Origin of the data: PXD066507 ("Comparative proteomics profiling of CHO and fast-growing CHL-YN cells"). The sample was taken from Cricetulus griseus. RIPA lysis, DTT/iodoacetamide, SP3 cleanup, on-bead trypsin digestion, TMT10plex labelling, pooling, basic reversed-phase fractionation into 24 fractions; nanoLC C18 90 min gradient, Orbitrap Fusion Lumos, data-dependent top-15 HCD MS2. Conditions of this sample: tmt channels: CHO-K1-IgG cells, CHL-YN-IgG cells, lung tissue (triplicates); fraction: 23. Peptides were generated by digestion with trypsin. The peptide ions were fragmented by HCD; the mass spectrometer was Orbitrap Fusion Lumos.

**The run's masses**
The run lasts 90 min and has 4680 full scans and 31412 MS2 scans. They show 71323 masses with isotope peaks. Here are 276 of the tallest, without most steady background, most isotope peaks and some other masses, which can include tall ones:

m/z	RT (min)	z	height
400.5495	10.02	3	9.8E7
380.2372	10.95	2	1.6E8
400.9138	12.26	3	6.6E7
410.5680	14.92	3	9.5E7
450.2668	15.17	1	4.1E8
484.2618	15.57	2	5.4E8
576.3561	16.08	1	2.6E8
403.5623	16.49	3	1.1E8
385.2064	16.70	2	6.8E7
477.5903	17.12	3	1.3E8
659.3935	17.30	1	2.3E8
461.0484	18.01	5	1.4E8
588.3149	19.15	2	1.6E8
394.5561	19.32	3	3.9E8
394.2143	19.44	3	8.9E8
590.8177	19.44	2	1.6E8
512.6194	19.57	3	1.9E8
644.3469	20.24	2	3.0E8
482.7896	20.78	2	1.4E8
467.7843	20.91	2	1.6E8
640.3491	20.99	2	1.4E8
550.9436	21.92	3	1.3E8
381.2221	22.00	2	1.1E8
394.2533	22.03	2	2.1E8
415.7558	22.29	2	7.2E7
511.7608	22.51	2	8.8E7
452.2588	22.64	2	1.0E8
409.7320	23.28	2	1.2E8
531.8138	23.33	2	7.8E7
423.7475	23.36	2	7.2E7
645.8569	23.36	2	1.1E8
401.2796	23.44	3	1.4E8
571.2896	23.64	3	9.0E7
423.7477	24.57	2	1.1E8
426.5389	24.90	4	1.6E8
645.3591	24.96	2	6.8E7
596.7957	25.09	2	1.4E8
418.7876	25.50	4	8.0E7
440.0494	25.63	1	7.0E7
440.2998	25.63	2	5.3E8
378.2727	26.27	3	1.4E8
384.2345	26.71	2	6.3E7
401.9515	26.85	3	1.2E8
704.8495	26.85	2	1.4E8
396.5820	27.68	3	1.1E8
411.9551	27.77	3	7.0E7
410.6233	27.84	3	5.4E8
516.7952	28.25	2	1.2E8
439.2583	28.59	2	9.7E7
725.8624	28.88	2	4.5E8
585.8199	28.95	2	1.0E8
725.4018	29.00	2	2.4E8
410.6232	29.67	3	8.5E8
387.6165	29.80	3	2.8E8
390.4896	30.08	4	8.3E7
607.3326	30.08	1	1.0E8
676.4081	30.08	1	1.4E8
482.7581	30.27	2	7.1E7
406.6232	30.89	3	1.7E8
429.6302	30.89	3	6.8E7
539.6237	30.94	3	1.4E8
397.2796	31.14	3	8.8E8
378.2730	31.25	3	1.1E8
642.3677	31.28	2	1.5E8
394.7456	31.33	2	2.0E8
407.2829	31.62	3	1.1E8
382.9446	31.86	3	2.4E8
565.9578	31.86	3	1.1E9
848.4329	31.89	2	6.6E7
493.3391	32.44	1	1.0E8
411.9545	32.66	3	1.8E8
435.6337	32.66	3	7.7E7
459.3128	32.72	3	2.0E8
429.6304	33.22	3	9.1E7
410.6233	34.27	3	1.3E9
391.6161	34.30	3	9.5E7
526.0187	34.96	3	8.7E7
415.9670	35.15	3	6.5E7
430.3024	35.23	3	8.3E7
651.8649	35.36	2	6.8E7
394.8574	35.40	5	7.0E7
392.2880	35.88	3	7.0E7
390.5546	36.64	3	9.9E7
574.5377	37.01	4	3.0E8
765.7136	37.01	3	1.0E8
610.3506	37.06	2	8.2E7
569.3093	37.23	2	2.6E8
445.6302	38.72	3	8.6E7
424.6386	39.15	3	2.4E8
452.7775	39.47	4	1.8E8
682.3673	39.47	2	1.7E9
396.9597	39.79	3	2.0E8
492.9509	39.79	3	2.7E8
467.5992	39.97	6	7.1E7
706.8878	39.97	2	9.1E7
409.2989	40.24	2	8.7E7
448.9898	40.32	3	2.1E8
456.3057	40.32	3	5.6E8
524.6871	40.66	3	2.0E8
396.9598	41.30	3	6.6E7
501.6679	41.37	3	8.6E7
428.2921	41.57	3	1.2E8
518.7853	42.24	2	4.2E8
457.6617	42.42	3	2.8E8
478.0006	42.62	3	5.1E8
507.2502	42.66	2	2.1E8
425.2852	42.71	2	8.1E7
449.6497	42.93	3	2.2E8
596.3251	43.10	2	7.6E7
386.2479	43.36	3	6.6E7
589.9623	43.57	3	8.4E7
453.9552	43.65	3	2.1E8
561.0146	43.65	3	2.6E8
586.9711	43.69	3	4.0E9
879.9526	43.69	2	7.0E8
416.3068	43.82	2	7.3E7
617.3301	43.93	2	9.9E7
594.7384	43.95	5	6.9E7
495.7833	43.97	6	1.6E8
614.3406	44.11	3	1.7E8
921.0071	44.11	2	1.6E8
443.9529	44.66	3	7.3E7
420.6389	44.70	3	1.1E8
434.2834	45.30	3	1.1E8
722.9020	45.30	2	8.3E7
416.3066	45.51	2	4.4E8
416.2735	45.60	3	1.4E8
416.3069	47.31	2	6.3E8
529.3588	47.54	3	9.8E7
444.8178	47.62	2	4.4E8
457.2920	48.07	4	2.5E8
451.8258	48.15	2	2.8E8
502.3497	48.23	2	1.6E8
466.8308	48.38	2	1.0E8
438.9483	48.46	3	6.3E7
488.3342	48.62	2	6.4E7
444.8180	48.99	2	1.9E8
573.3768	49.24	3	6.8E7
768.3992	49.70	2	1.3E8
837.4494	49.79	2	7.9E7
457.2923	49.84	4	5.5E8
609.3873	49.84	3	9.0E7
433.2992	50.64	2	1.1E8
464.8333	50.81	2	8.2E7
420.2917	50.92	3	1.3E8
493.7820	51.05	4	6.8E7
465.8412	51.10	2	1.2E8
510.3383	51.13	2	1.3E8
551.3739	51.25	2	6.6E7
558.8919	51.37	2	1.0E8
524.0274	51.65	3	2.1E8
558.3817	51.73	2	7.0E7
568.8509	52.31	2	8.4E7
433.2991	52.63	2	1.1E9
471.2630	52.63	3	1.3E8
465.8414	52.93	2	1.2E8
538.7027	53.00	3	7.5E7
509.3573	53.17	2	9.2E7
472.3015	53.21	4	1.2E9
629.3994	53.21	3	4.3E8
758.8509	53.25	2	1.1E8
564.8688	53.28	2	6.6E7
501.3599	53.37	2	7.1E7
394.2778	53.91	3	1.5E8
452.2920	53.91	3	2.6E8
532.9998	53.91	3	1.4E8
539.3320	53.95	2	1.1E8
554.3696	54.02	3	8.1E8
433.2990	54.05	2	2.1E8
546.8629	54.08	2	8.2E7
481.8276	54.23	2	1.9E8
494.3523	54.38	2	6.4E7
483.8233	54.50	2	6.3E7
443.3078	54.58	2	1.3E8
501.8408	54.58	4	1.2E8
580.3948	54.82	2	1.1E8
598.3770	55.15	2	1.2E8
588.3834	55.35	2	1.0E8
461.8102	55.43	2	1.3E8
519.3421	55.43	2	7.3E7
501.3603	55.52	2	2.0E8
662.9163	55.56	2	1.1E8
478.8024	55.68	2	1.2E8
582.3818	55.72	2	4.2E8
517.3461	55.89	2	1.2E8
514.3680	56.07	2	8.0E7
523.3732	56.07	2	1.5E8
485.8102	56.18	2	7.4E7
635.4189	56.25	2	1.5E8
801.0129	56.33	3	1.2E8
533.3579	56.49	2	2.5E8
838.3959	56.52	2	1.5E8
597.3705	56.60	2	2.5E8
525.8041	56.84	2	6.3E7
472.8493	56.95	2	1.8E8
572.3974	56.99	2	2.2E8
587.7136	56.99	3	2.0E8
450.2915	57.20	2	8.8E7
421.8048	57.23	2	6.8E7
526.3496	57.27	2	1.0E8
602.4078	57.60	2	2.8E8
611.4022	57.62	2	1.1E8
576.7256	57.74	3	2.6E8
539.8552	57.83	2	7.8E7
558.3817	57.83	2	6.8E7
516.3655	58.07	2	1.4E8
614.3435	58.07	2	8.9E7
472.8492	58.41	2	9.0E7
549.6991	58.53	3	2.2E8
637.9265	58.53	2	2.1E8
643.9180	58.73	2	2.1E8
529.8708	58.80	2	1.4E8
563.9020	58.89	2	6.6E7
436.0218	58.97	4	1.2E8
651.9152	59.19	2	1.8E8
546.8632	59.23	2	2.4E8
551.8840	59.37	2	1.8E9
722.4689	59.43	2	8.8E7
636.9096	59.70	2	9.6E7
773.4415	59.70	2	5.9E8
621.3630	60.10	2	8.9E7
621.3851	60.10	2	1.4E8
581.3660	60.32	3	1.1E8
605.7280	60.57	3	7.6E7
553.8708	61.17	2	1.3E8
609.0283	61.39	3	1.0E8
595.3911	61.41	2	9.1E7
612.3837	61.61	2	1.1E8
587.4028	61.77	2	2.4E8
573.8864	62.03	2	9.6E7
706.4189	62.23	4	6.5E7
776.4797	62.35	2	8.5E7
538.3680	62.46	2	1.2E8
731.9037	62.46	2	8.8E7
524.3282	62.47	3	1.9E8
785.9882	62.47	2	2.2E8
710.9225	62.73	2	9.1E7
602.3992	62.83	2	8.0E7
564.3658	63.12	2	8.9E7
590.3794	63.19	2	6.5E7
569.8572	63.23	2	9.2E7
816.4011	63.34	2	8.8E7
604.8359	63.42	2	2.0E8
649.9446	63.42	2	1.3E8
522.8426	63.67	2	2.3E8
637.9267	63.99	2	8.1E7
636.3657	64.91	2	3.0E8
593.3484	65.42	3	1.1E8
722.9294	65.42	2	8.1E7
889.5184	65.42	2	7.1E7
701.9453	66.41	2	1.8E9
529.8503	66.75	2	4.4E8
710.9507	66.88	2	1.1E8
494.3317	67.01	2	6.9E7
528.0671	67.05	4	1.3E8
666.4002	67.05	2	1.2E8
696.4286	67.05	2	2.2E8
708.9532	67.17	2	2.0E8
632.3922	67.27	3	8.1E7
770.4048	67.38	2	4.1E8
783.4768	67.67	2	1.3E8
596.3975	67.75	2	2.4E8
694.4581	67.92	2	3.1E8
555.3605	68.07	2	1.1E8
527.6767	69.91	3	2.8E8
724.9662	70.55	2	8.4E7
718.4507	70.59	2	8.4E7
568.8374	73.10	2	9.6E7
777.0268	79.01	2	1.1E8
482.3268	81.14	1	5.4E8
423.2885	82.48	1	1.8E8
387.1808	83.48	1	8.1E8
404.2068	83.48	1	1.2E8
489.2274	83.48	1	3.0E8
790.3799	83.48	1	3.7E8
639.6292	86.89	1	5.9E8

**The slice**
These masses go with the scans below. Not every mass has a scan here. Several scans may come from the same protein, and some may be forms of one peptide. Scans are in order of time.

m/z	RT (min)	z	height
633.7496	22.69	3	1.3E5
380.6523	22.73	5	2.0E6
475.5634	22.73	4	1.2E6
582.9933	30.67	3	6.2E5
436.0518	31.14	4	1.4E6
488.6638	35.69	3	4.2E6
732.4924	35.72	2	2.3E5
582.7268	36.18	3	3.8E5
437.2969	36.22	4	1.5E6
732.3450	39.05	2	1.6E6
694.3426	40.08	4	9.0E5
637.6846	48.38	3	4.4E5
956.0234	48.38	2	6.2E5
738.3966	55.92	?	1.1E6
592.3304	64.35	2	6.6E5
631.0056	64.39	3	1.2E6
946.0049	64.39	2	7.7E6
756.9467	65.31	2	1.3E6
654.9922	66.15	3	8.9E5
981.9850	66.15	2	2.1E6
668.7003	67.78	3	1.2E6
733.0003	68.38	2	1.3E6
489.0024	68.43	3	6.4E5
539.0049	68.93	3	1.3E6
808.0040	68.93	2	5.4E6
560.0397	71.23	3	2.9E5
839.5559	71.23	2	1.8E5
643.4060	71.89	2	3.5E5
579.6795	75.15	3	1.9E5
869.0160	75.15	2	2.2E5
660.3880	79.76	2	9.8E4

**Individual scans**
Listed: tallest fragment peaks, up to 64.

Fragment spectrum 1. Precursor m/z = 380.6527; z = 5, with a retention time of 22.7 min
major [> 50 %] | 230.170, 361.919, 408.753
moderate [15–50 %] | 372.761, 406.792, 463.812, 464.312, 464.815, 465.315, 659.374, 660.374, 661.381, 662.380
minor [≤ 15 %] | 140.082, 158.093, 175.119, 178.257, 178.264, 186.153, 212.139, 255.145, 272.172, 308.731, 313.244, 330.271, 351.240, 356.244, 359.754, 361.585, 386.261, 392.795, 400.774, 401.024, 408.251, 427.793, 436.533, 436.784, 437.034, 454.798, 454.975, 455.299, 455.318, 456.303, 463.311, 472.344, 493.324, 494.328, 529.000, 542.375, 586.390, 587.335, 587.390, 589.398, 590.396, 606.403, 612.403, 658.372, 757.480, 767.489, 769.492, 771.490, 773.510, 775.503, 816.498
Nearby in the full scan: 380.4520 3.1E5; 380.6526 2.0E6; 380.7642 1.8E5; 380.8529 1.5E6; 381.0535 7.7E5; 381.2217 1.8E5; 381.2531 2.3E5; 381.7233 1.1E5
Top candidate: [+229.1629]-GK[+229.1629]GDPK[+229.1629]K[+229.1629]PR [90%]
Ions assigned:
m/z 175.119: y1
m/z 272.172: y2
m/z 542.375: y5++
m/z 361.919: y5+++
m/z 351.240: b3++
m/z 816.498: b4
m/z 408.753: b4++
m/z 158.093: y1-NH3
m/z 255.145: y2-NH3
m/z 612.403: y3-NH3
m/z 230.170: intact tag

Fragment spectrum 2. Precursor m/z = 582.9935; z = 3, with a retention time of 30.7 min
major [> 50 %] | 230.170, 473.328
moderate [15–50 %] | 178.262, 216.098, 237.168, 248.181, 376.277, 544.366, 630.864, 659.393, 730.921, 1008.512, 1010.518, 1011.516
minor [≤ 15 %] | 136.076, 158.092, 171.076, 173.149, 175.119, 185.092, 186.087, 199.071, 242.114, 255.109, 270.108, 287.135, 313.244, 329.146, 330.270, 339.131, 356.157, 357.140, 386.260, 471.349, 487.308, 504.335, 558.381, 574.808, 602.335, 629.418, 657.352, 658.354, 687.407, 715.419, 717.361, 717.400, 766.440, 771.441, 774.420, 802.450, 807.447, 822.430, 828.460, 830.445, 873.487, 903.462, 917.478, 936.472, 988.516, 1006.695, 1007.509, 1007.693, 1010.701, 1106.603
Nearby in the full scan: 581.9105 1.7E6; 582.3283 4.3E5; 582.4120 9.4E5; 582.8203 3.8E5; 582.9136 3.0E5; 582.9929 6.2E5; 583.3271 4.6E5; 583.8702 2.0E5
Top candidate: TNASLK[+229.1629]EDDAPK[+229.1629] [99%]
Ions assigned:
m/z 376.277: y1
m/z 473.328: y2
m/z 237.168: y2++
m/z 544.366: y3
m/z 659.393: y4
m/z 774.420: y5
m/z 903.462: y6
m/z 630.864: y7++
m/z 687.407: y8++
m/z 730.921: y9++
m/z 766.440: y10++
m/z 216.098: b2
m/z 287.135: b3
m/z 199.071: b2-NH3
m/z 270.108: b3-NH3
m/z 356.157: b4-H2O
m/z 357.140: b4-NH3
m/z 158.092: internal-NA-CO
m/z 186.087: internal-NA
m/z 471.349: internal-LK[+229.1629]
m/z 487.308: internal-K[+229.1629]E
m/z 558.381: internal-SLK[+229.1629]
m/z 602.335: internal-K[+229.1629]ED
m/z 629.418: internal-ASLK[+229.1629]
m/z 715.419: internal-LK[+229.1629]ED
m/z 717.361: internal-K[+229.1629]EDD
m/z 230.170: intact tag

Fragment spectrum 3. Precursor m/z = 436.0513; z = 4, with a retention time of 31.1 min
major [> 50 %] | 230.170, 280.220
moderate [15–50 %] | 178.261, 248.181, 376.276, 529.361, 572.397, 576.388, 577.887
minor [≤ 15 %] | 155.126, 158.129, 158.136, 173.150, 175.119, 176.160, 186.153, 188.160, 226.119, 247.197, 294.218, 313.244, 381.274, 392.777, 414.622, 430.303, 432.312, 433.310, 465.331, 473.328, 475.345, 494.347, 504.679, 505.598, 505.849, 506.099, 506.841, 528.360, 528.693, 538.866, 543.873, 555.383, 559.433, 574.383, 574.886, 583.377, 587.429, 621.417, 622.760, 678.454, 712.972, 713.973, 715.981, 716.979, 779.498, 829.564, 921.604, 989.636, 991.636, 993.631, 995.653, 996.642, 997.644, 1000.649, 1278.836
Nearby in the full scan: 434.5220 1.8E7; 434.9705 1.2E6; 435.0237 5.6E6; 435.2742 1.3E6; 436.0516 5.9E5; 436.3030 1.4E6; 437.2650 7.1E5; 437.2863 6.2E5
Top candidate: [+229.1629]-K[+229.1629]PQK[+229.1629]PVK[+229.1629] [95%]
Ions assigned:
m/z 376.276: y1
m/z 475.345: y2
m/z 572.397: y3
m/z 465.331: y4++
m/z 529.361: y5++
m/z 577.887: y6++
m/z 587.429: b1
m/z 294.218: b1++
m/z 559.433: a1
m/z 583.377: internal-PQK[+229.1629]
m/z 779.498: internal-PQK[+229.1629]PV
m/z 230.170: intact tag

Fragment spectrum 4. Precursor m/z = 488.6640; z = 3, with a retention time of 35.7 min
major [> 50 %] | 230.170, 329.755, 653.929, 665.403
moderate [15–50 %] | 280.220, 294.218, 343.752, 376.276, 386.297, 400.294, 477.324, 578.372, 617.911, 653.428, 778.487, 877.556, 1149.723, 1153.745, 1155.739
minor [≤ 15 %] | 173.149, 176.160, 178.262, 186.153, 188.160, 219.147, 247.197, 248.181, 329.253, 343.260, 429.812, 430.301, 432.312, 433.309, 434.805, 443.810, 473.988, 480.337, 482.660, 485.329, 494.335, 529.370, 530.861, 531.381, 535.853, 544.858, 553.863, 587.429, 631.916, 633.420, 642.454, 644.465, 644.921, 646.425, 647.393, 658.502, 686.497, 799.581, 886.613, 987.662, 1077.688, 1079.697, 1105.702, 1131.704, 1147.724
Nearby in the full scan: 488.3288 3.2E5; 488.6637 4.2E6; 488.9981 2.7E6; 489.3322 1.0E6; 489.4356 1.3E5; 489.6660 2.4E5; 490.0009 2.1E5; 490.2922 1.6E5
Top candidate: [+229.1629]-K[+229.1629]VISTTK[+229.1629] [99%]
Ions assigned:
m/z 376.276: y1
m/z 477.324: y2
m/z 578.372: y3
m/z 665.403: y4
m/z 778.487: y5
m/z 877.556: y6
m/z 587.429: b1
m/z 294.218: b1++
m/z 686.497: b2
m/z 343.752: b2++
m/z 799.581: b3
m/z 400.294: b3++
m/z 886.613: b4
m/z 443.810: b4++
m/z 987.662: b5
m/z 494.335: b5++
m/z 544.858: b6++
m/z 647.393: y4-H2O
m/z 434.805: b4-H2O++
m/z 485.329: b5-H2O++
m/z 535.853: b6-H2O++
m/z 658.502: a2
m/z 482.660: precursor-H2O+++
m/z 230.170: intact tag

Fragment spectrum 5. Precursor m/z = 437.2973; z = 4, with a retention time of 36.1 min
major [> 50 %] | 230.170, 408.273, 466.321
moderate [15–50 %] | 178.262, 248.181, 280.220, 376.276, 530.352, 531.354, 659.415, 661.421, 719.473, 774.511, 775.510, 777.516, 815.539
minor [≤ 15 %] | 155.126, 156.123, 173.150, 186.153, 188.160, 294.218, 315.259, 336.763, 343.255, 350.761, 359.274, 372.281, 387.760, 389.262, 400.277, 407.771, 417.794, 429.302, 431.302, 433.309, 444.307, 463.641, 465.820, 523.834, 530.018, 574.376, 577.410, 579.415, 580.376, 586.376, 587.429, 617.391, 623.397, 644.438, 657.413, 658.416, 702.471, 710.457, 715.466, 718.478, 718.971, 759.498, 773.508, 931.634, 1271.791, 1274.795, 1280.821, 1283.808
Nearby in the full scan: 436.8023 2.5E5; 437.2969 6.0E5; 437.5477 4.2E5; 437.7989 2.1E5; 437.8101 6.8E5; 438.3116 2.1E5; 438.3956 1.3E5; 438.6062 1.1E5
Top candidate: [+229.1629]-K[+229.1629]LDPTK[+229.1629]K[+229.1629] [99%]
Ions assigned:
m/z 376.276: y1
m/z 417.794: y3++
m/z 931.634: y4
m/z 466.321: y4++
m/z 523.834: y5++
m/z 580.376: y6++
m/z 587.429: b1
m/z 294.218: b1++
m/z 350.761: b2++
m/z 815.539: b3
m/z 408.273: b3++
m/z 230.170: intact tag

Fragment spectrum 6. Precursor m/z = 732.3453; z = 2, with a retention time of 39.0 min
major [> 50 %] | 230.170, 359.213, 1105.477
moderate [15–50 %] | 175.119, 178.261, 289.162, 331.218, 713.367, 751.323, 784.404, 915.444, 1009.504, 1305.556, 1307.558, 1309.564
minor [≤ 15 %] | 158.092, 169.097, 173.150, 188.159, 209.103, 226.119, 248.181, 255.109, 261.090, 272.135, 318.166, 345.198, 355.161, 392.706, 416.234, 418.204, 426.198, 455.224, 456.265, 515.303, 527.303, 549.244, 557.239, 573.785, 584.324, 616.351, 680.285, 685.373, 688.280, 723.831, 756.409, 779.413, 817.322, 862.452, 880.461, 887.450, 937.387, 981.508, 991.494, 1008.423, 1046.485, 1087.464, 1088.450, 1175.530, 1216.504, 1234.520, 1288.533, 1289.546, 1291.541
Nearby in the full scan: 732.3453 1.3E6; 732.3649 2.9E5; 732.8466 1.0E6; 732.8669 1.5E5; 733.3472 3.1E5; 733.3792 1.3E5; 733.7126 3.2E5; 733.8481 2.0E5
Top candidate: [+229.1629]-EPAGEAMMENR [99%]
Ions assigned:
m/z 175.119: y1
m/z 289.162: y2
m/z 418.204: y3
m/z 549.244: y4
m/z 680.285: y5
m/z 751.323: y6
m/z 937.387: y8
m/z 1008.423: y9
m/z 1105.477: y10
m/z 359.213: b1
m/z 456.265: b2
m/z 527.303: b3
m/z 584.324: b4
m/z 713.367: b5
m/z 784.404: b6
m/z 915.444: b7
m/z 1046.485: b8
m/z 1175.530: b9
m/z 158.092: y1-NH3
m/z 272.135: y2-NH3
m/z 1087.464: y10-H2O
m/z 1088.450: y10-NH3
m/z 331.218: a1
m/z 685.373: a5
m/z 756.409: a6
m/z 887.450: a7
m/z 723.831: precursor-NH3++
m/z 169.097: internal-PA
m/z 226.119: internal-PAG
m/z 261.090: internal-ME
m/z 355.161: internal-PAGE
m/z 426.198: internal-PAGEA
m/z 557.239: internal-PAGEAM
m/z 230.170: intact tag

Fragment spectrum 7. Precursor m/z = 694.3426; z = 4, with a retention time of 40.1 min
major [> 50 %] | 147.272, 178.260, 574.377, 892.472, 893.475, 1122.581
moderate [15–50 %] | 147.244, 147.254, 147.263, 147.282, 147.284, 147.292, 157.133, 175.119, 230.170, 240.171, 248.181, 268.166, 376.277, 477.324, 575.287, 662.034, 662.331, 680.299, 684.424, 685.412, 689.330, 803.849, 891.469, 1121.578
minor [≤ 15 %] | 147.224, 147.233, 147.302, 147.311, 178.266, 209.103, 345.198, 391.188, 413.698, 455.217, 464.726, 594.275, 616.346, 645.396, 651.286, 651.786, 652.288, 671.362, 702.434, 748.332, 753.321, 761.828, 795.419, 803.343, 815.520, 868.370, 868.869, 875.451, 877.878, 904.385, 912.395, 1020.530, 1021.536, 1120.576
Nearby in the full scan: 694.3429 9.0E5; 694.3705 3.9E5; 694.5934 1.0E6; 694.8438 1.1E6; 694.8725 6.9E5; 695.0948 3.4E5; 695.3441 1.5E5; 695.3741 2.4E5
Top candidate: [+229.1629]-DTENHTC[+57.0215]VDGYTEAHIQPTK[+229.1629] [99%]
Ions assigned:
m/z 376.277: y1
m/z 477.324: y2
m/z 574.377: y3
m/z 702.434: y4
m/z 815.520: y5
m/z 345.198: b1
m/z 575.287: b3
m/z 689.330: b4
m/z 413.698: b5++
m/z 651.286: b9++
m/z 684.424: y4-H2O
m/z 685.412: y4-NH3
m/z 455.217: b6-H2O++
m/z 803.343: b12-NH3++
m/z 230.170: intact tag
m/z 651.786: b9++ isotope

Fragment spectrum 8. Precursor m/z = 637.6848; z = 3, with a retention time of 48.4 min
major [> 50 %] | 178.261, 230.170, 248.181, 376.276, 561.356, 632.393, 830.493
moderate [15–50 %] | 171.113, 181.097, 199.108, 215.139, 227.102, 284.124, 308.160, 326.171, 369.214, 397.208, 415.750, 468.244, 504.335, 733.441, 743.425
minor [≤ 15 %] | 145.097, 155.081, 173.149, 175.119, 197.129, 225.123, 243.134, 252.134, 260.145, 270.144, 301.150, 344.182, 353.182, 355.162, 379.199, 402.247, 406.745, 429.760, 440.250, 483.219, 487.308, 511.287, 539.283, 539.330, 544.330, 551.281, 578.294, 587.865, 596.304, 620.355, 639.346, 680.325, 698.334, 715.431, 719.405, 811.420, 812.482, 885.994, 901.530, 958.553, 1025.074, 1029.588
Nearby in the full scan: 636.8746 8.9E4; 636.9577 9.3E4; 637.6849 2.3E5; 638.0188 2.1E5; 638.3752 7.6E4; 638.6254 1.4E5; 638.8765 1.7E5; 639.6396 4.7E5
Top candidate: ELTAPEGLAAGAPTAGQK[+229.1629] [99%]
Ions assigned:
m/z 376.276: y1
m/z 504.335: y2
m/z 561.356: y3
m/z 632.393: y4
m/z 733.441: y5
m/z 830.493: y6
m/z 415.750: y6++
m/z 901.530: y7
m/z 958.553: y8
m/z 1029.588: y9
m/z 243.134: b2
m/z 344.182: b3
m/z 698.334: b7
m/z 811.420: b8
m/z 487.308: y2-NH3
m/z 544.330: y3-NH3
m/z 715.431: y5-H2O
m/z 812.482: y6-H2O
m/z 406.745: y6-H2O++
m/z 225.123: b2-H2O
m/z 326.171: b3-H2O
m/z 397.208: b4-H2O
m/z 680.325: b7-H2O
m/z 215.139: a2
m/z 171.113: internal-GL
m/z 181.097: internal-PT-H2O
m/z 199.108: internal-PT
m/z 227.102: internal-PE
m/z 252.134: internal-TAP-H2O
m/z 270.144: internal-TAP
m/z 284.124: internal-PEG
m/z 355.162: internal-APEG
m/z 468.244: internal-PEGLA
m/z 539.283: internal-PEGLAA
m/z 230.170: intact tag

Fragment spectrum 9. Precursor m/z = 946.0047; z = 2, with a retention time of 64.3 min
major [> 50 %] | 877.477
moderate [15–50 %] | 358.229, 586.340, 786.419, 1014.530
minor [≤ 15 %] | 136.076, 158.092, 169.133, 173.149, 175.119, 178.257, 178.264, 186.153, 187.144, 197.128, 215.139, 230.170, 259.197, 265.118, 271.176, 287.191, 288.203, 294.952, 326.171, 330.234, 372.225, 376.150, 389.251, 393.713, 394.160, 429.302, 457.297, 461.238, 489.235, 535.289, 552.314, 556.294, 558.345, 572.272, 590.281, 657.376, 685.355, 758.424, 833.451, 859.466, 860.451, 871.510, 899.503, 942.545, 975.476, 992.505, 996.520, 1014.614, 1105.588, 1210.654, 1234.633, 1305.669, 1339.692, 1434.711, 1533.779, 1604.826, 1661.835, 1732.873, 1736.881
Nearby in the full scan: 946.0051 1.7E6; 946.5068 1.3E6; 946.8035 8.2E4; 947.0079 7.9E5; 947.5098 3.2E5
Top candidate: [+229.1629]-GAVEAELDPVEYTLR [99%]
Ions assigned:
m/z 175.119: y1
m/z 288.203: y2
m/z 389.251: y3
m/z 552.314: y4
m/z 877.477: y7
m/z 992.505: y8
m/z 1105.588: y9
m/z 1234.633: y10
m/z 1305.669: y11
m/z 1434.711: y12
m/z 1533.779: y13
m/z 1604.826: y14
m/z 287.191: b1
m/z 358.229: b2
m/z 457.297: b3
m/z 586.340: b4
m/z 657.376: b5
m/z 786.419: b6
m/z 899.503: b7
m/z 1014.530: b8
m/z 1210.654: b10
m/z 1339.692: b11
m/z 158.092: y1-NH3
m/z 271.176: y2-NH3
m/z 372.225: y3-NH3
m/z 535.289: y4-NH3
m/z 859.466: y7-H2O
m/z 860.451: y7-NH3
m/z 975.476: y8-NH3
m/z 996.520: b8-H2O
m/z 259.197: a1
m/z 330.234: a2
m/z 429.302: a3
m/z 558.345: a4
m/z 758.424: a6
m/z 871.510: a7
m/z 169.133: internal-PV-CO
m/z 187.144: internal-TL-CO
m/z 197.128: internal-PV
m/z 215.139: internal-TL
m/z 265.118: internal-YT
m/z 326.171: internal-LDP
m/z 376.150: internal-EYT-H2O
m/z 394.160: internal-EYT
m/z 489.235: internal-PVEY
m/z 590.281: internal-PVEYT
m/z 136.076: immonium Y
m/z 230.170: intact tag

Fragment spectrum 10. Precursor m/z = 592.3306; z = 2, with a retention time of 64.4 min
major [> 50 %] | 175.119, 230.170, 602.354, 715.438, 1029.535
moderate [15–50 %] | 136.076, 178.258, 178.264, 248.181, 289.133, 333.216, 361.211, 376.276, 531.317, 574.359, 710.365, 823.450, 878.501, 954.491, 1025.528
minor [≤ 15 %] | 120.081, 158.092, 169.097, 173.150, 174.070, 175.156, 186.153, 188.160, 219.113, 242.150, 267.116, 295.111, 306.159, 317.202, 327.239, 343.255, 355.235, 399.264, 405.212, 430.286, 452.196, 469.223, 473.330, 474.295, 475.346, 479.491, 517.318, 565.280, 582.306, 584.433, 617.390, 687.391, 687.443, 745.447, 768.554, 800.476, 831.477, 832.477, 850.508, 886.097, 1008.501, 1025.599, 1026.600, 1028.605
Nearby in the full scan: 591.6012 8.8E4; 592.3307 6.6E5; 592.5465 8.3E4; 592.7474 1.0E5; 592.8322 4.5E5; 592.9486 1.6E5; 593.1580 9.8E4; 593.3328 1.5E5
Top candidate: [+229.1629]-MLGALYMR [99%]
Ions assigned:
m/z 175.119: y1
m/z 306.159: y2
m/z 469.223: y3
m/z 582.306: y4
m/z 710.365: y6
m/z 823.450: y7
m/z 361.211: b1
m/z 474.295: b2
m/z 531.317: b3
m/z 602.354: b4
m/z 715.438: b5
m/z 878.501: b6
m/z 158.092: y1-NH3
m/z 289.133: y2-NH3
m/z 452.196: y3-NH3
m/z 565.280: y4-NH3
m/z 333.216: a1
m/z 574.359: a4
m/z 687.443: a5
m/z 850.508: a6
m/z 242.150: internal-LGA
m/z 267.116: internal-YM-CO
m/z 295.111: internal-YM
m/z 355.235: internal-LGAL
m/z 405.212: internal-GALY
m/z 136.076: immonium Y
m/z 230.170: intact tag

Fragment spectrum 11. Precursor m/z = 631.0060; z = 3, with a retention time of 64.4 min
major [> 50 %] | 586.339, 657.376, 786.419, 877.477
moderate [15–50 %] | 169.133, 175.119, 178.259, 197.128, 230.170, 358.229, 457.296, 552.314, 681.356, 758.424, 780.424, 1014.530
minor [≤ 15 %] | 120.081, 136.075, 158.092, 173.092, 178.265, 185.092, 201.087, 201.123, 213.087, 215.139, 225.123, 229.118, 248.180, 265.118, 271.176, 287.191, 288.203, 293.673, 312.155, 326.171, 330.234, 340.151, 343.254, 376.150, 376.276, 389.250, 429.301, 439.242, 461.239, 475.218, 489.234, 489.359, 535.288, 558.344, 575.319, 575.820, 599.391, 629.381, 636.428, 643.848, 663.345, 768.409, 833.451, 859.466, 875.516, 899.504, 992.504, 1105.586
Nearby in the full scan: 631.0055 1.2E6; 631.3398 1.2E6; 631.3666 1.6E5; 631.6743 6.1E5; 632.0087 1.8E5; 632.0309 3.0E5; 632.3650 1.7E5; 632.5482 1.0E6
Same neutral mass as scan 9, at another charge and at about the same time. Shared peaks include that scan's b8, y1, y2, y3, y4, y7, y8 and y9.
Top candidate: [+229.1629]-GAVEAELDPVEYTLR [99%]
Ions assigned:
m/z 175.119: y1
m/z 288.203: y2
m/z 389.250: y3
m/z 552.314: y4
m/z 681.356: y5
m/z 780.424: y6
m/z 877.477: y7
m/z 439.242: y7++
m/z 992.504: y8
m/z 1105.586: y9
m/z 287.191: b1
m/z 358.229: b2
m/z 457.296: b3
m/z 586.339: b4
m/z 657.376: b5
m/z 786.419: b6
m/z 899.504: b7
m/z 1014.530: b8
m/z 158.092: y1-NH3
m/z 271.176: y2-NH3
m/z 535.288: y4-NH3
m/z 663.345: y5-H2O
m/z 859.466: y7-H2O
m/z 768.409: b6-H2O
m/z 330.234: a2
m/z 429.301: a3
m/z 558.344: a4
m/z 629.381: a5
m/z 758.424: a6
m/z 169.133: internal-PV-CO
m/z 173.092: internal-EA-CO
m/z 185.092: internal-DP-CO
m/z 197.128: internal-PV
m/z 201.087: internal-EA
m/z 201.123: internal-VE-CO
m/z 213.087: internal-DP
m/z 215.139: internal-TL
m/z 229.118: internal-VE
m/z 265.118: internal-YT
m/z 312.155: internal-DPV
m/z 326.171: internal-LDP
m/z 489.234: internal-PVEY
m/z 136.075: immonium Y
m/z 230.170: intact tag

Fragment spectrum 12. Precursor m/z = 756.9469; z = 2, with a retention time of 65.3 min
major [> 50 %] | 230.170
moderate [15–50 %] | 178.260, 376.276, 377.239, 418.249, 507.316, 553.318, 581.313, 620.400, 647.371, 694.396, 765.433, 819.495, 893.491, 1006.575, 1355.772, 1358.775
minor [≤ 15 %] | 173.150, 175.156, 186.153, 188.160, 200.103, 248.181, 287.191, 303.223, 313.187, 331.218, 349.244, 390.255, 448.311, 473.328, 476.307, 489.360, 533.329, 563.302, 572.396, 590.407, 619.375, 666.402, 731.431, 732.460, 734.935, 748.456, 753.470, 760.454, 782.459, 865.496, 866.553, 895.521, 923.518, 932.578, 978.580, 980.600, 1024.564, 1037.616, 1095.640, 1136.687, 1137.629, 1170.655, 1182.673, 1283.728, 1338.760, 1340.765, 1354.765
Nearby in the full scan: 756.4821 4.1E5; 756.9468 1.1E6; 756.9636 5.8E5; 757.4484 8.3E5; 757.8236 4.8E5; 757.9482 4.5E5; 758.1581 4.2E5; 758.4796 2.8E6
Top candidate: [+229.1629]-TSYIAQLMK[+229.1629] [99%]
Ions assigned:
m/z 376.276: y1
m/z 507.316: y2
m/z 620.400: y3
m/z 748.456: y4
m/z 819.495: y5
m/z 932.578: y6
m/z 1095.640: y7
m/z 1182.673: y8
m/z 331.218: b1
m/z 418.249: b2
m/z 581.313: b3
m/z 694.396: b4
m/z 765.433: b5
m/z 893.491: b6
m/z 1006.575: b7
m/z 731.431: y4-NH3
m/z 563.302: b3-H2O
m/z 303.223: a1
m/z 390.255: a2
m/z 553.318: a3
m/z 666.402: a4
m/z 865.496: a6
m/z 978.580: a7
m/z 200.103: internal-AQ
m/z 313.187: internal-IAQ
m/z 230.170: intact tag

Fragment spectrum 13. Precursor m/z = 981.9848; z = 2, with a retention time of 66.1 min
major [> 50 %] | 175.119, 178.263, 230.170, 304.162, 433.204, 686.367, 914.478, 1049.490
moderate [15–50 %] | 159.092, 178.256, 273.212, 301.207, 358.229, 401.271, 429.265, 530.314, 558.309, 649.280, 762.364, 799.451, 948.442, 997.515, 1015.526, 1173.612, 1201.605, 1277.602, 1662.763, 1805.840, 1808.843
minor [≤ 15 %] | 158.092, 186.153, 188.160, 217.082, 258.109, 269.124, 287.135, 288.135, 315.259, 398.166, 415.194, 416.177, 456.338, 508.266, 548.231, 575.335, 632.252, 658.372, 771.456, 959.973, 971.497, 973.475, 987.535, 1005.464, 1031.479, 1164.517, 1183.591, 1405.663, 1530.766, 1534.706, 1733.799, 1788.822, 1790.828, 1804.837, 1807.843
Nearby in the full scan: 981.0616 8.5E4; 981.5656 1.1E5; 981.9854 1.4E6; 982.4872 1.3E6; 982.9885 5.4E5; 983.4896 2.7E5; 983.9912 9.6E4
Top candidate: [+229.1629]-AGAEQLDTWLTDEER [99%]
Ions assigned:
m/z 175.119: y1
m/z 304.162: y2
m/z 433.204: y3
m/z 548.231: y4
m/z 649.280: y5
m/z 762.364: y6
m/z 948.442: y7
m/z 1049.490: y8
m/z 1164.517: y9
m/z 1277.602: y10
m/z 1405.663: y11
m/z 1534.706: y12
m/z 1662.763: y14
m/z 301.207: b1
m/z 358.229: b2
m/z 429.265: b3
m/z 558.309: b4
m/z 686.367: b5
m/z 799.451: b6
m/z 914.478: b7
m/z 1015.526: b8
m/z 1201.605: b9
m/z 1530.766: b12
m/z 158.092: y1-NH3
m/z 287.135: y2-NH3
m/z 415.194: y3-H2O
m/z 416.177: y3-NH3
m/z 632.252: y5-NH3
m/z 1031.479: y8-H2O
m/z 997.515: b8-H2O
m/z 1183.591: b9-H2O
m/z 273.212: a1
m/z 401.271: a3
m/z 530.314: a4
m/z 658.372: a5
m/z 771.456: a6
m/z 987.535: a8
m/z 1173.612: a9
m/z 973.475: precursor-NH3++
m/z 217.082: internal-DT
m/z 258.109: internal-EQ
m/z 288.135: internal-TW
m/z 159.092: immonium W
m/z 230.170: intact tag

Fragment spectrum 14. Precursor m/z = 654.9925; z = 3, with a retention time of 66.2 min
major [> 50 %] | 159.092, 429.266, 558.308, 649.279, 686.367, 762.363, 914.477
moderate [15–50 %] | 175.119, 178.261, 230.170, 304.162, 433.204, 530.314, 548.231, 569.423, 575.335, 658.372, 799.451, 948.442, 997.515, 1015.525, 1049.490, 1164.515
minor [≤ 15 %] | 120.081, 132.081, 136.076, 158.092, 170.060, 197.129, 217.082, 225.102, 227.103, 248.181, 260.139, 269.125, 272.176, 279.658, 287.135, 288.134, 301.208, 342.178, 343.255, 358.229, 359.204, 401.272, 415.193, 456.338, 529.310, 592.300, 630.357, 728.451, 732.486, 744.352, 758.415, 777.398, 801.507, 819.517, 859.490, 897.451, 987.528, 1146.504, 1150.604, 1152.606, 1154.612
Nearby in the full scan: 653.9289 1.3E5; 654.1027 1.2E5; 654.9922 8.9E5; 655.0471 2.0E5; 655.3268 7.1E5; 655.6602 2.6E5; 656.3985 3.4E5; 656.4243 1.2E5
Same neutral mass as scan 13, at another charge and at about the same time. Recurring here: scan 13's y2, y3, y4, y5, y6, y7, y8 and y9.
Top candidate: [+229.1629]-AGAEQLDTWLTDEER [99%]
Ions assigned:
m/z 175.119: y1
m/z 304.162: y2
m/z 433.204: y3
m/z 548.231: y4
m/z 649.279: y5
m/z 762.363: y6
m/z 948.442: y7
m/z 1049.490: y8
m/z 1164.515: y9
m/z 301.208: b1
m/z 358.229: b2
m/z 429.266: b3
m/z 558.308: b4
m/z 686.367: b5
m/z 799.451: b6
m/z 914.477: b7
m/z 1015.525: b8
m/z 158.092: y1-NH3
m/z 287.135: y2-NH3
m/z 415.193: y3-H2O
m/z 744.352: y6-H2O
m/z 1146.504: y9-H2O
m/z 897.451: b7-NH3
m/z 997.515: b8-H2O
m/z 401.272: a3
m/z 530.314: a4
m/z 658.372: a5
m/z 987.528: a8
m/z 217.082: internal-DT
m/z 260.139: internal-TW-CO
m/z 288.134: internal-TW
m/z 159.092: immonium W
m/z 230.170: intact tag

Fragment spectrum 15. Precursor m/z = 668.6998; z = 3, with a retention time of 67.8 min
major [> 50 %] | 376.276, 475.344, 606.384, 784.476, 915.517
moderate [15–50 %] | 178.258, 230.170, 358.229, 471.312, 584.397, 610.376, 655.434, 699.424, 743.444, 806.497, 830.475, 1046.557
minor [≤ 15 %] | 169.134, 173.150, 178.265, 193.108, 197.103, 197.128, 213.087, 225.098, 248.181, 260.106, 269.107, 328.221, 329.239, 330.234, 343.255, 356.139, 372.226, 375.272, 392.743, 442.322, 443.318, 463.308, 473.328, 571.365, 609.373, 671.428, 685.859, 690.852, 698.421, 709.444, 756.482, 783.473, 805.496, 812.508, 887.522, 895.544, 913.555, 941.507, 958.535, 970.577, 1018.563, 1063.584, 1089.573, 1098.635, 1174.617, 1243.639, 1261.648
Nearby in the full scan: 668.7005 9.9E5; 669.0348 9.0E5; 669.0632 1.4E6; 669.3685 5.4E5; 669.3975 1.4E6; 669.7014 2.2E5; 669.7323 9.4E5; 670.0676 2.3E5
Top candidate: [+229.1629]-QLLAEMMQSHMVK[+229.1629] [99%]
Ions assigned:
m/z 376.276: y1
m/z 475.344: y2
m/z 606.384: y3
m/z 743.444: y4
m/z 372.226: y4++
m/z 830.475: y5
m/z 958.535: y6
m/z 1089.573: y7
m/z 358.229: b1
m/z 471.312: b2
m/z 584.397: b3
m/z 655.434: b4
m/z 784.476: b5
m/z 915.517: b6
m/z 1046.557: b7
m/z 1174.617: b8
m/z 1261.648: b9
m/z 941.507: y6-NH3
m/z 1243.639: b9-H2O
m/z 690.852: b10-H2O++
m/z 330.234: a1
m/z 443.318: a2
m/z 756.482: a5
m/z 887.522: a6
m/z 1018.563: a7
m/z 197.103: internal-SH-CO
m/z 225.098: internal-SH
m/z 260.106: internal-MQ
m/z 269.107: internal-HM
m/z 356.139: internal-SHM
m/z 230.170: intact tag
Probable second peptide in the scan: [+229.1629]-VLEQLTGQTPVFSK[+229.1629], charge 3, m/z 669.06; its peaks: b2 442.322, y2 463.308, b3 571.365, y3 610.376, b4 699.424, y4 709.444, y5 806.497, b5 812.508, b6 913.555, b7 970.577, b8 1098.635

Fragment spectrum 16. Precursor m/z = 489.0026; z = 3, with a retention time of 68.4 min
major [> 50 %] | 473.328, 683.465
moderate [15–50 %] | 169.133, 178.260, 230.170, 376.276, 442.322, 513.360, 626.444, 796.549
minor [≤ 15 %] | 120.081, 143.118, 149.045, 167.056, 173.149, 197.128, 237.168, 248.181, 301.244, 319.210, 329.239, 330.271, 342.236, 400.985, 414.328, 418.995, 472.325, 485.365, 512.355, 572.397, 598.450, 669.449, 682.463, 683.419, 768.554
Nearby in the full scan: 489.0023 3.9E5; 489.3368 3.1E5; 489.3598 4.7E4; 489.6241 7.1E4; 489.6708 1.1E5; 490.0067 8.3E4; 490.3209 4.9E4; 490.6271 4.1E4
Top candidate: [+229.1629]-VIALGLPVPK[+229.1629] [99%]
Ions assigned:
m/z 376.276: y1
m/z 473.328: y2
m/z 237.168: y2++
m/z 572.397: y3
m/z 669.449: y4
m/z 329.239: b1
m/z 442.322: b2
m/z 513.360: b3
m/z 626.444: b4
m/z 683.465: b5
m/z 796.549: b6
m/z 301.244: a1
m/z 414.328: a2
m/z 485.365: a3
m/z 598.450: a4
m/z 768.554: a6
m/z 169.133: internal-PV-CO
m/z 197.128: internal-PV
m/z 230.170: intact tag

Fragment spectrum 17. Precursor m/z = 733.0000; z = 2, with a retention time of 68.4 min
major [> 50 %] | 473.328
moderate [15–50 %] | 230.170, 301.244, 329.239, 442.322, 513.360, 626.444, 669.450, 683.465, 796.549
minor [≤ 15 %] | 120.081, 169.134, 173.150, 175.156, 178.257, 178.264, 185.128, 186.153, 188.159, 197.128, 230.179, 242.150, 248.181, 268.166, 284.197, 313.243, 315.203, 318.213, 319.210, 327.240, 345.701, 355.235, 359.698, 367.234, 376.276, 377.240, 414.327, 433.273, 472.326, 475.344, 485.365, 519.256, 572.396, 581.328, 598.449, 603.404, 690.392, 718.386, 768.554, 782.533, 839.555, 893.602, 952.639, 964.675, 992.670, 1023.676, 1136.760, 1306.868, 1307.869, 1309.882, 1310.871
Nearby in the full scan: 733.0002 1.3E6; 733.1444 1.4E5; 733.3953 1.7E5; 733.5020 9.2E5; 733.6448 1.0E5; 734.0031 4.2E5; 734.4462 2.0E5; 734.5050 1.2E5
The same neutral mass as scan 16, at another charge and at about the same time. Recurring here: that scan's b3, b4, b5, b6, y1, y2, y3 and y4.
Top candidate: [+229.1629]-VIALGLPVPK[+229.1629] [99%]
Ions assigned:
m/z 376.276: y1
m/z 473.328: y2
m/z 572.396: y3
m/z 669.450: y4
m/z 782.533: y5
m/z 839.555: y6
m/z 952.639: y7
m/z 1023.676: y8
m/z 1136.760: y9
m/z 329.239: b1
m/z 442.322: b2
m/z 513.360: b3
m/z 626.444: b4
m/z 683.465: b5
m/z 796.549: b6
m/z 893.602: b7
m/z 992.670: b8
m/z 301.244: a1
m/z 414.327: a2
m/z 485.365: a3
m/z 598.449: a4
m/z 768.554: a6
m/z 964.675: a8
m/z 169.134: internal-PV-CO
m/z 185.128: internal-IA
m/z 197.128: internal-PV
m/z 242.150: internal-ALG
m/z 268.166: internal-GLP
m/z 284.197: internal-LGL
m/z 355.235: internal-IALG
m/z 367.234: internal-GLPV
m/z 230.170: intact tag

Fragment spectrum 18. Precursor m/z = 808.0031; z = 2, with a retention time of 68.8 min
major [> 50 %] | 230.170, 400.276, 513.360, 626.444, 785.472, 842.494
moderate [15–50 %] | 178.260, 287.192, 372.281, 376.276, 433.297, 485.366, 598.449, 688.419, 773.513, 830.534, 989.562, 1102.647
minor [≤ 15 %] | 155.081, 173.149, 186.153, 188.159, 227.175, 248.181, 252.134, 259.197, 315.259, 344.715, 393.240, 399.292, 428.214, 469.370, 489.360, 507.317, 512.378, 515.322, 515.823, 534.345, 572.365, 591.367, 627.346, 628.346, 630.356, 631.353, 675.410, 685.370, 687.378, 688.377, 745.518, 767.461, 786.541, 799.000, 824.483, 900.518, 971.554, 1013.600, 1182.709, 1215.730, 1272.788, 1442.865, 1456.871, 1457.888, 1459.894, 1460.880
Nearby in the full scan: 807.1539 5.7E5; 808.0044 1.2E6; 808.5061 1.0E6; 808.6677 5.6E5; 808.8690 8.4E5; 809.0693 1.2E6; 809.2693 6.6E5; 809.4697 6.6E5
Top candidate: [+229.1629]-GILLFGPPGTGK[+229.1629] [99%]
Ions assigned:
m/z 376.276: y1
m/z 433.297: y2
m/z 534.345: y3
m/z 591.367: y4
m/z 688.419: y5
m/z 785.472: y6
m/z 393.240: y6++
m/z 842.494: y7
m/z 989.562: y8
m/z 1102.647: y9
m/z 1215.730: y10
m/z 287.192: b1
m/z 400.276: b2
m/z 513.360: b3
m/z 626.444: b4
m/z 773.513: b5
m/z 830.534: b6
m/z 1182.709: b10
m/z 767.461: y6-H2O
m/z 824.483: y7-H2O
m/z 971.554: y8-H2O
m/z 259.197: a1
m/z 372.281: a2
m/z 485.366: a3
m/z 598.449: a4
m/z 745.518: a5
m/z 799.000: precursor-H2O++
m/z 155.081: internal-GP
m/z 227.175: internal-IL
m/z 252.134: internal-GPP
m/z 230.170: intact tag

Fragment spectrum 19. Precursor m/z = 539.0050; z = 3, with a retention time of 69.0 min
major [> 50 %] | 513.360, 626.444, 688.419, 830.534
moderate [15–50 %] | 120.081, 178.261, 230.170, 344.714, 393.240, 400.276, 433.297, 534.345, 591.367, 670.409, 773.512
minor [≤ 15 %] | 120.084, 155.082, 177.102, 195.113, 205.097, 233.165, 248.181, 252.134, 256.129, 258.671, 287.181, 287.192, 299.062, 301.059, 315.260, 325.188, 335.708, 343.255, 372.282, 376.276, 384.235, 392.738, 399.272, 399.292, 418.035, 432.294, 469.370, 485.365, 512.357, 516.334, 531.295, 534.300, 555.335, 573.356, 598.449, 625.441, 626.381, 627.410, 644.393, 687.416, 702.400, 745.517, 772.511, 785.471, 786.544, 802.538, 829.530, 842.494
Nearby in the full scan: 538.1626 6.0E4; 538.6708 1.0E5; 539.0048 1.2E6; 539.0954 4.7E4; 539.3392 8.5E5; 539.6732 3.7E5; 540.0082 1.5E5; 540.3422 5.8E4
The same neutral mass as scan 18, at another charge and at about the same time. Shared peaks include scan 18's y1, y2, y3, y4, y5, y6, y6++ and y7.
Top candidate: [+229.1629]-GILLFGPPGTGK[+229.1629] [99%]
Ions assigned:
m/z 376.276: y1
m/z 433.297: y2
m/z 534.345: y3
m/z 591.367: y4
m/z 688.419: y5
m/z 344.714: y5++
m/z 785.471: y6
m/z 393.240: y6++
m/z 842.494: y7
m/z 287.192: b1
m/z 400.276: b2
m/z 513.360: b3
m/z 626.444: b4
m/z 773.512: b5
m/z 830.534: b6
m/z 516.334: y3-H2O
m/z 258.671: y3-H2O++
m/z 573.356: y4-H2O
m/z 287.181: y4-H2O++
m/z 670.409: y5-H2O
m/z 335.708: y5-H2O++
m/z 384.235: y6-H2O++
m/z 372.282: a2
m/z 485.365: a3
m/z 598.449: a4
m/z 745.517: a5
m/z 802.538: a6
m/z 155.082: internal-GP
m/z 177.102: internal-FG-CO
m/z 195.113: internal-PP
m/z 205.097: internal-FG
m/z 252.134: internal-GPP
m/z 256.129: internal-PGT
m/z 120.081: immonium F
m/z 230.170: intact tag

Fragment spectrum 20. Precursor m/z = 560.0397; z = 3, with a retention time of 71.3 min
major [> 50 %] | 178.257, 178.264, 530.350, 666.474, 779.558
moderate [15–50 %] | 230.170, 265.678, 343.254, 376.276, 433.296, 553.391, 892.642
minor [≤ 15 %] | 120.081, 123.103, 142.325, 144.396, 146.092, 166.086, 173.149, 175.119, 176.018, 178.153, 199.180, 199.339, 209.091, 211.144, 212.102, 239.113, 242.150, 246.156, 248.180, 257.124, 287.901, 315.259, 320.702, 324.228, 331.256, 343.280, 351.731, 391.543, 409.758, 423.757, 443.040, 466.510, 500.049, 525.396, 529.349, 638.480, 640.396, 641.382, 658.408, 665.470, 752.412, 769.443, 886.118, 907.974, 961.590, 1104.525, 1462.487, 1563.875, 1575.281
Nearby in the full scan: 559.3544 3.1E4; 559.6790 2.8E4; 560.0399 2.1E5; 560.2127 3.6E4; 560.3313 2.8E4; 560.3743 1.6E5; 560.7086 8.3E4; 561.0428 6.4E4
Top candidate: [+229.1629]-IPILLIQQPGK[+229.1629] [99%]
Ions assigned:
m/z 376.276: y1
m/z 433.296: y2
m/z 530.350: y3
m/z 265.678: y3++
m/z 658.408: y4
m/z 343.254: b1
m/z 553.391: b3
m/z 666.474: b4
m/z 779.558: b5
m/z 892.642: b6
m/z 640.396: y4-H2O
m/z 641.382: y4-NH3
m/z 769.443: y5-NH3
m/z 315.259: a1
m/z 525.396: a3
m/z 638.480: a4
m/z 211.144: internal-PI
m/z 242.150: internal-IQ
m/z 257.124: internal-QQ
m/z 324.228: internal-PIL
m/z 230.170: intact tag

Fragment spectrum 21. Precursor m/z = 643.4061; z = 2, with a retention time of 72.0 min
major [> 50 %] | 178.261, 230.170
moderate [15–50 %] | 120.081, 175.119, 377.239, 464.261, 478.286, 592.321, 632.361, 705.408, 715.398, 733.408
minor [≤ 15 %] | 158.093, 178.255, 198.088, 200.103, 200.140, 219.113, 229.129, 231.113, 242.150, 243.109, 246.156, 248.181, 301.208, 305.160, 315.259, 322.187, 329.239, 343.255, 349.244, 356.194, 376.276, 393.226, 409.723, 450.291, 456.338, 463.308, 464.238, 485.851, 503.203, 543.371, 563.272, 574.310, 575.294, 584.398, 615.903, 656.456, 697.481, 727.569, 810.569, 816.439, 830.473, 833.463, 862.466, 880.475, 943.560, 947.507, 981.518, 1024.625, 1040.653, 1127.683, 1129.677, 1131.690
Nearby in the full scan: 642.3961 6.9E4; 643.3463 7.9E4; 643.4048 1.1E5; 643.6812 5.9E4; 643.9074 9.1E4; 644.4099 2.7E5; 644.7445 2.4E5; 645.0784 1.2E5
Top candidate: [+229.1629]-IIQLLTEAR [90%]
Ions assigned:
m/z 175.119: y1
m/z 246.156: y2
m/z 830.473: y7
m/z 943.560: y8
m/z 343.255: b1
m/z 456.338: b2
m/z 584.398: b3
m/z 697.481: b4
m/z 810.569: b5
m/z 1040.653: b7
m/z 158.093: y1-NH3
m/z 229.129: y2-NH3
m/z 315.259: a1
m/z 230.170: intact tag
Probable second peptide in the scan: [+229.1629]-FTPGTFTNQIQAAFR, charge 3, m/z 643.35; its peaks: y2 322.187, y3 393.226, y4 464.261, b2 478.286, y5 592.321, b4 632.361, y6 705.408, b5 733.408, y7 833.463, b6 880.475, y8 947.507

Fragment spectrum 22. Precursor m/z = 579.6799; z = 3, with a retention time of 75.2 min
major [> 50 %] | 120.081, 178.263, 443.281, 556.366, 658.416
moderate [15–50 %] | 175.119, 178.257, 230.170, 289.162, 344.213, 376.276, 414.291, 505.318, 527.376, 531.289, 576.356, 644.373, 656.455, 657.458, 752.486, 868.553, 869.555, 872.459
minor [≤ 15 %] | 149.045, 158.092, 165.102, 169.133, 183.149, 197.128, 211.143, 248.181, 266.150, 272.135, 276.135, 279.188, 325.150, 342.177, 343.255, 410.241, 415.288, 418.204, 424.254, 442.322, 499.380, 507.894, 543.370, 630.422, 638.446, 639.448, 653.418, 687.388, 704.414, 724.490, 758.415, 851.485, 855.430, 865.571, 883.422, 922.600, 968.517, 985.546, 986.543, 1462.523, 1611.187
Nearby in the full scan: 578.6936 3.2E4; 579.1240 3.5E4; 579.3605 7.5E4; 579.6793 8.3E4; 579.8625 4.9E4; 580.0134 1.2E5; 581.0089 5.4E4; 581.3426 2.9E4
Top candidate: [+229.1629]-NVLPVLNNLLENR [99%]
Ions assigned:
m/z 175.119: y1
m/z 289.162: y2
m/z 418.204: y3
m/z 531.289: y4
m/z 266.150: y4++
m/z 644.373: y5
m/z 758.415: y6
m/z 872.459: y7
m/z 985.546: y8
m/z 344.213: b1
m/z 443.281: b2
m/z 556.366: b3
m/z 653.418: b4
m/z 752.486: b5
m/z 865.571: b6
m/z 158.092: y1-NH3
m/z 272.135: y2-NH3
m/z 855.430: y7-NH3
m/z 968.517: y8-NH3
m/z 415.288: a2
m/z 724.490: a5
m/z 342.177: internal-LNN
m/z 424.254: internal-PVLN
m/z 230.170: intact tag
m/z 986.543: y8 isotope

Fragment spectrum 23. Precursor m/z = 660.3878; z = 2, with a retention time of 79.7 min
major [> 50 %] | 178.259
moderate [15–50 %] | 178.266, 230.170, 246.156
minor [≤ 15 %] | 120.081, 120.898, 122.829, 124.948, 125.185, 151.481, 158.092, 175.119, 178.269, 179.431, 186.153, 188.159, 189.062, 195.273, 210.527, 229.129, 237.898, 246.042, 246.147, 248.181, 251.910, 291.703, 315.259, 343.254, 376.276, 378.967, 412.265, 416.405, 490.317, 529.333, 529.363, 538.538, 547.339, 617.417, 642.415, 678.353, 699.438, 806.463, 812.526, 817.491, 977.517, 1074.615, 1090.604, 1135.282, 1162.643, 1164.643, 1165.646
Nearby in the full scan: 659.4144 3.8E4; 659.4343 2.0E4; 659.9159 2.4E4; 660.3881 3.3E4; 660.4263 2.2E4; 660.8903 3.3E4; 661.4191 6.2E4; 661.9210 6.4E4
Top candidate: [+229.1629]-IWLGLFDAR [99%]
Ions assigned:
m/z 175.119: y1
m/z 246.156: y2
m/z 678.353: y6
m/z 977.517: y8
m/z 343.254: b1
m/z 529.333: b2
m/z 642.415: b3
m/z 699.438: b4
m/z 812.526: b5
m/z 1074.615: b7
m/z 158.092: y1-NH3
m/z 229.129: y2-NH3
m/z 315.259: a1
m/z 120.081: immonium F
m/z 230.170: intact tag

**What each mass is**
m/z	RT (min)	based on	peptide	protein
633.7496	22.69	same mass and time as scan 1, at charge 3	[+229.1629]-GK[+229.1629]GDPK[+229.1629]K[+229.1629]PR	Hmgb1
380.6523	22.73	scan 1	[+229.1629]-GK[+229.1629]GDPK[+229.1629]K[+229.1629]PR	Hmgb1
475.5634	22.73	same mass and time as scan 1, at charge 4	[+229.1629]-GK[+229.1629]GDPK[+229.1629]K[+229.1629]PR	Hmgb1
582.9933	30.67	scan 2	TNASLK[+229.1629]EDDAPK[+229.1629]	Nop2
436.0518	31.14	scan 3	[+229.1629]-K[+229.1629]PQK[+229.1629]PVK[+229.1629]	Vps4b
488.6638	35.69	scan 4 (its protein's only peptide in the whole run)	[+229.1629]-K[+229.1629]VISTTK[+229.1629]	Rida (rests on one peptide)
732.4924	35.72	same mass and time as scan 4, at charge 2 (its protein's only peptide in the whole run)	[+229.1629]-K[+229.1629]VISTTK[+229.1629]	Rida (rests on one peptide)
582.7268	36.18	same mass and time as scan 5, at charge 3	[+229.1629]-K[+229.1629]LDPTK[+229.1629]K[+229.1629]	Nop2
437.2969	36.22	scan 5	[+229.1629]-K[+229.1629]LDPTK[+229.1629]K[+229.1629]	Nop2
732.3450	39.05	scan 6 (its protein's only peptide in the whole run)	[+229.1629]-EPAGEAMMENR	Dgcr8 (rests on one peptide)
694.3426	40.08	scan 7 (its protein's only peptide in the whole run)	[+229.1629]-DTENHTC[+57.0215]VDGYTEAHIQPTK[+229.1629]	Mark1 (rests on one peptide)
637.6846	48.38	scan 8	ELTAPEGLAAGAPTAGQK[+229.1629]	Pop1
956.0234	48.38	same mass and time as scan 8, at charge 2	ELTAPEGLAAGAPTAGQK[+229.1629]	Pop1
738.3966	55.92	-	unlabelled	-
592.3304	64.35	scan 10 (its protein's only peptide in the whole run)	[+229.1629]-MLGALYMR	Prpf38a (rests on one peptide)
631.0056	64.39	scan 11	[+229.1629]-GAVEAELDPVEYTLR	Pop7
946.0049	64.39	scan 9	[+229.1629]-GAVEAELDPVEYTLR	Pop7
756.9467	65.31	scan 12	[+229.1629]-TSYIAQLMK[+229.1629]	Nop2
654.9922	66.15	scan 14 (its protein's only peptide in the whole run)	[+229.1629]-AGAEQLDTWLTDEER	Tradd (rests on one peptide)
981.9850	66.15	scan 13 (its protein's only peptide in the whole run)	[+229.1629]-AGAEQLDTWLTDEER	Tradd (rests on one peptide)
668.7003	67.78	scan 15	[+229.1629]-QLLAEMMQSHMVK[+229.1629]	Vwa8
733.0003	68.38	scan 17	[+229.1629]-VIALGLPVPK[+229.1629]	Vwa8
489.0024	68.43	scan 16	[+229.1629]-VIALGLPVPK[+229.1629]	Vwa8
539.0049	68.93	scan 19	[+229.1629]-GILLFGPPGTGK[+229.1629]	Vps4b
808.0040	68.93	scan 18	[+229.1629]-GILLFGPPGTGK[+229.1629]	Vps4b
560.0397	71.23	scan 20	[+229.1629]-IPILLIQQPGK[+229.1629]	Pop1
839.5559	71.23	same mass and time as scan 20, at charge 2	[+229.1629]-IPILLIQQPGK[+229.1629]	Pop1
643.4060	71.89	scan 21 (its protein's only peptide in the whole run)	[+229.1629]-IIQLLTEAR	Apba3 (rests on one peptide)
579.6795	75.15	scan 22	[+229.1629]-NVLPVLNNLLENR	Vwa8
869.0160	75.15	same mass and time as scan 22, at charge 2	[+229.1629]-NVLPVLNNLLENR	Vwa8
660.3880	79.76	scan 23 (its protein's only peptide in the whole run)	[+229.1629]-IWLGLFDAR	ArfGAP with FG repeats 2 (A0A8C2MK64) (rests on one peptide)

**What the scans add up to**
- Scans 2, 5 and 12: 3 peptides of Nucleolar protein 1 (Nop2, G3GUM9). These scans cover residues 4-10, 381-389 and 748-759 of its 790 residues.
- Scans 3, 18 and 19: 2 peptides of vesicle-fusing ATPase (Vps4b, A0A8C2MFM1). These scans cover residues 82-88 and 169-180 of its 444 residues.
- Scans 8 and 20: 2 peptides of Ribonucleases P/MRP protein subunit POP1 isoform X2 (Pop1, A0A9J7KD65). These scans cover residues 635-645 and 948-965 of its 1048 residues.
- Scans 15, 16, 17 and 22: 3 peptides of von Willebrand factor A domain-containing protein 8 (Vwa8, G3HGT4). These scans cover residues 183-195, 237-246 and 428-440 of its 1905 residues.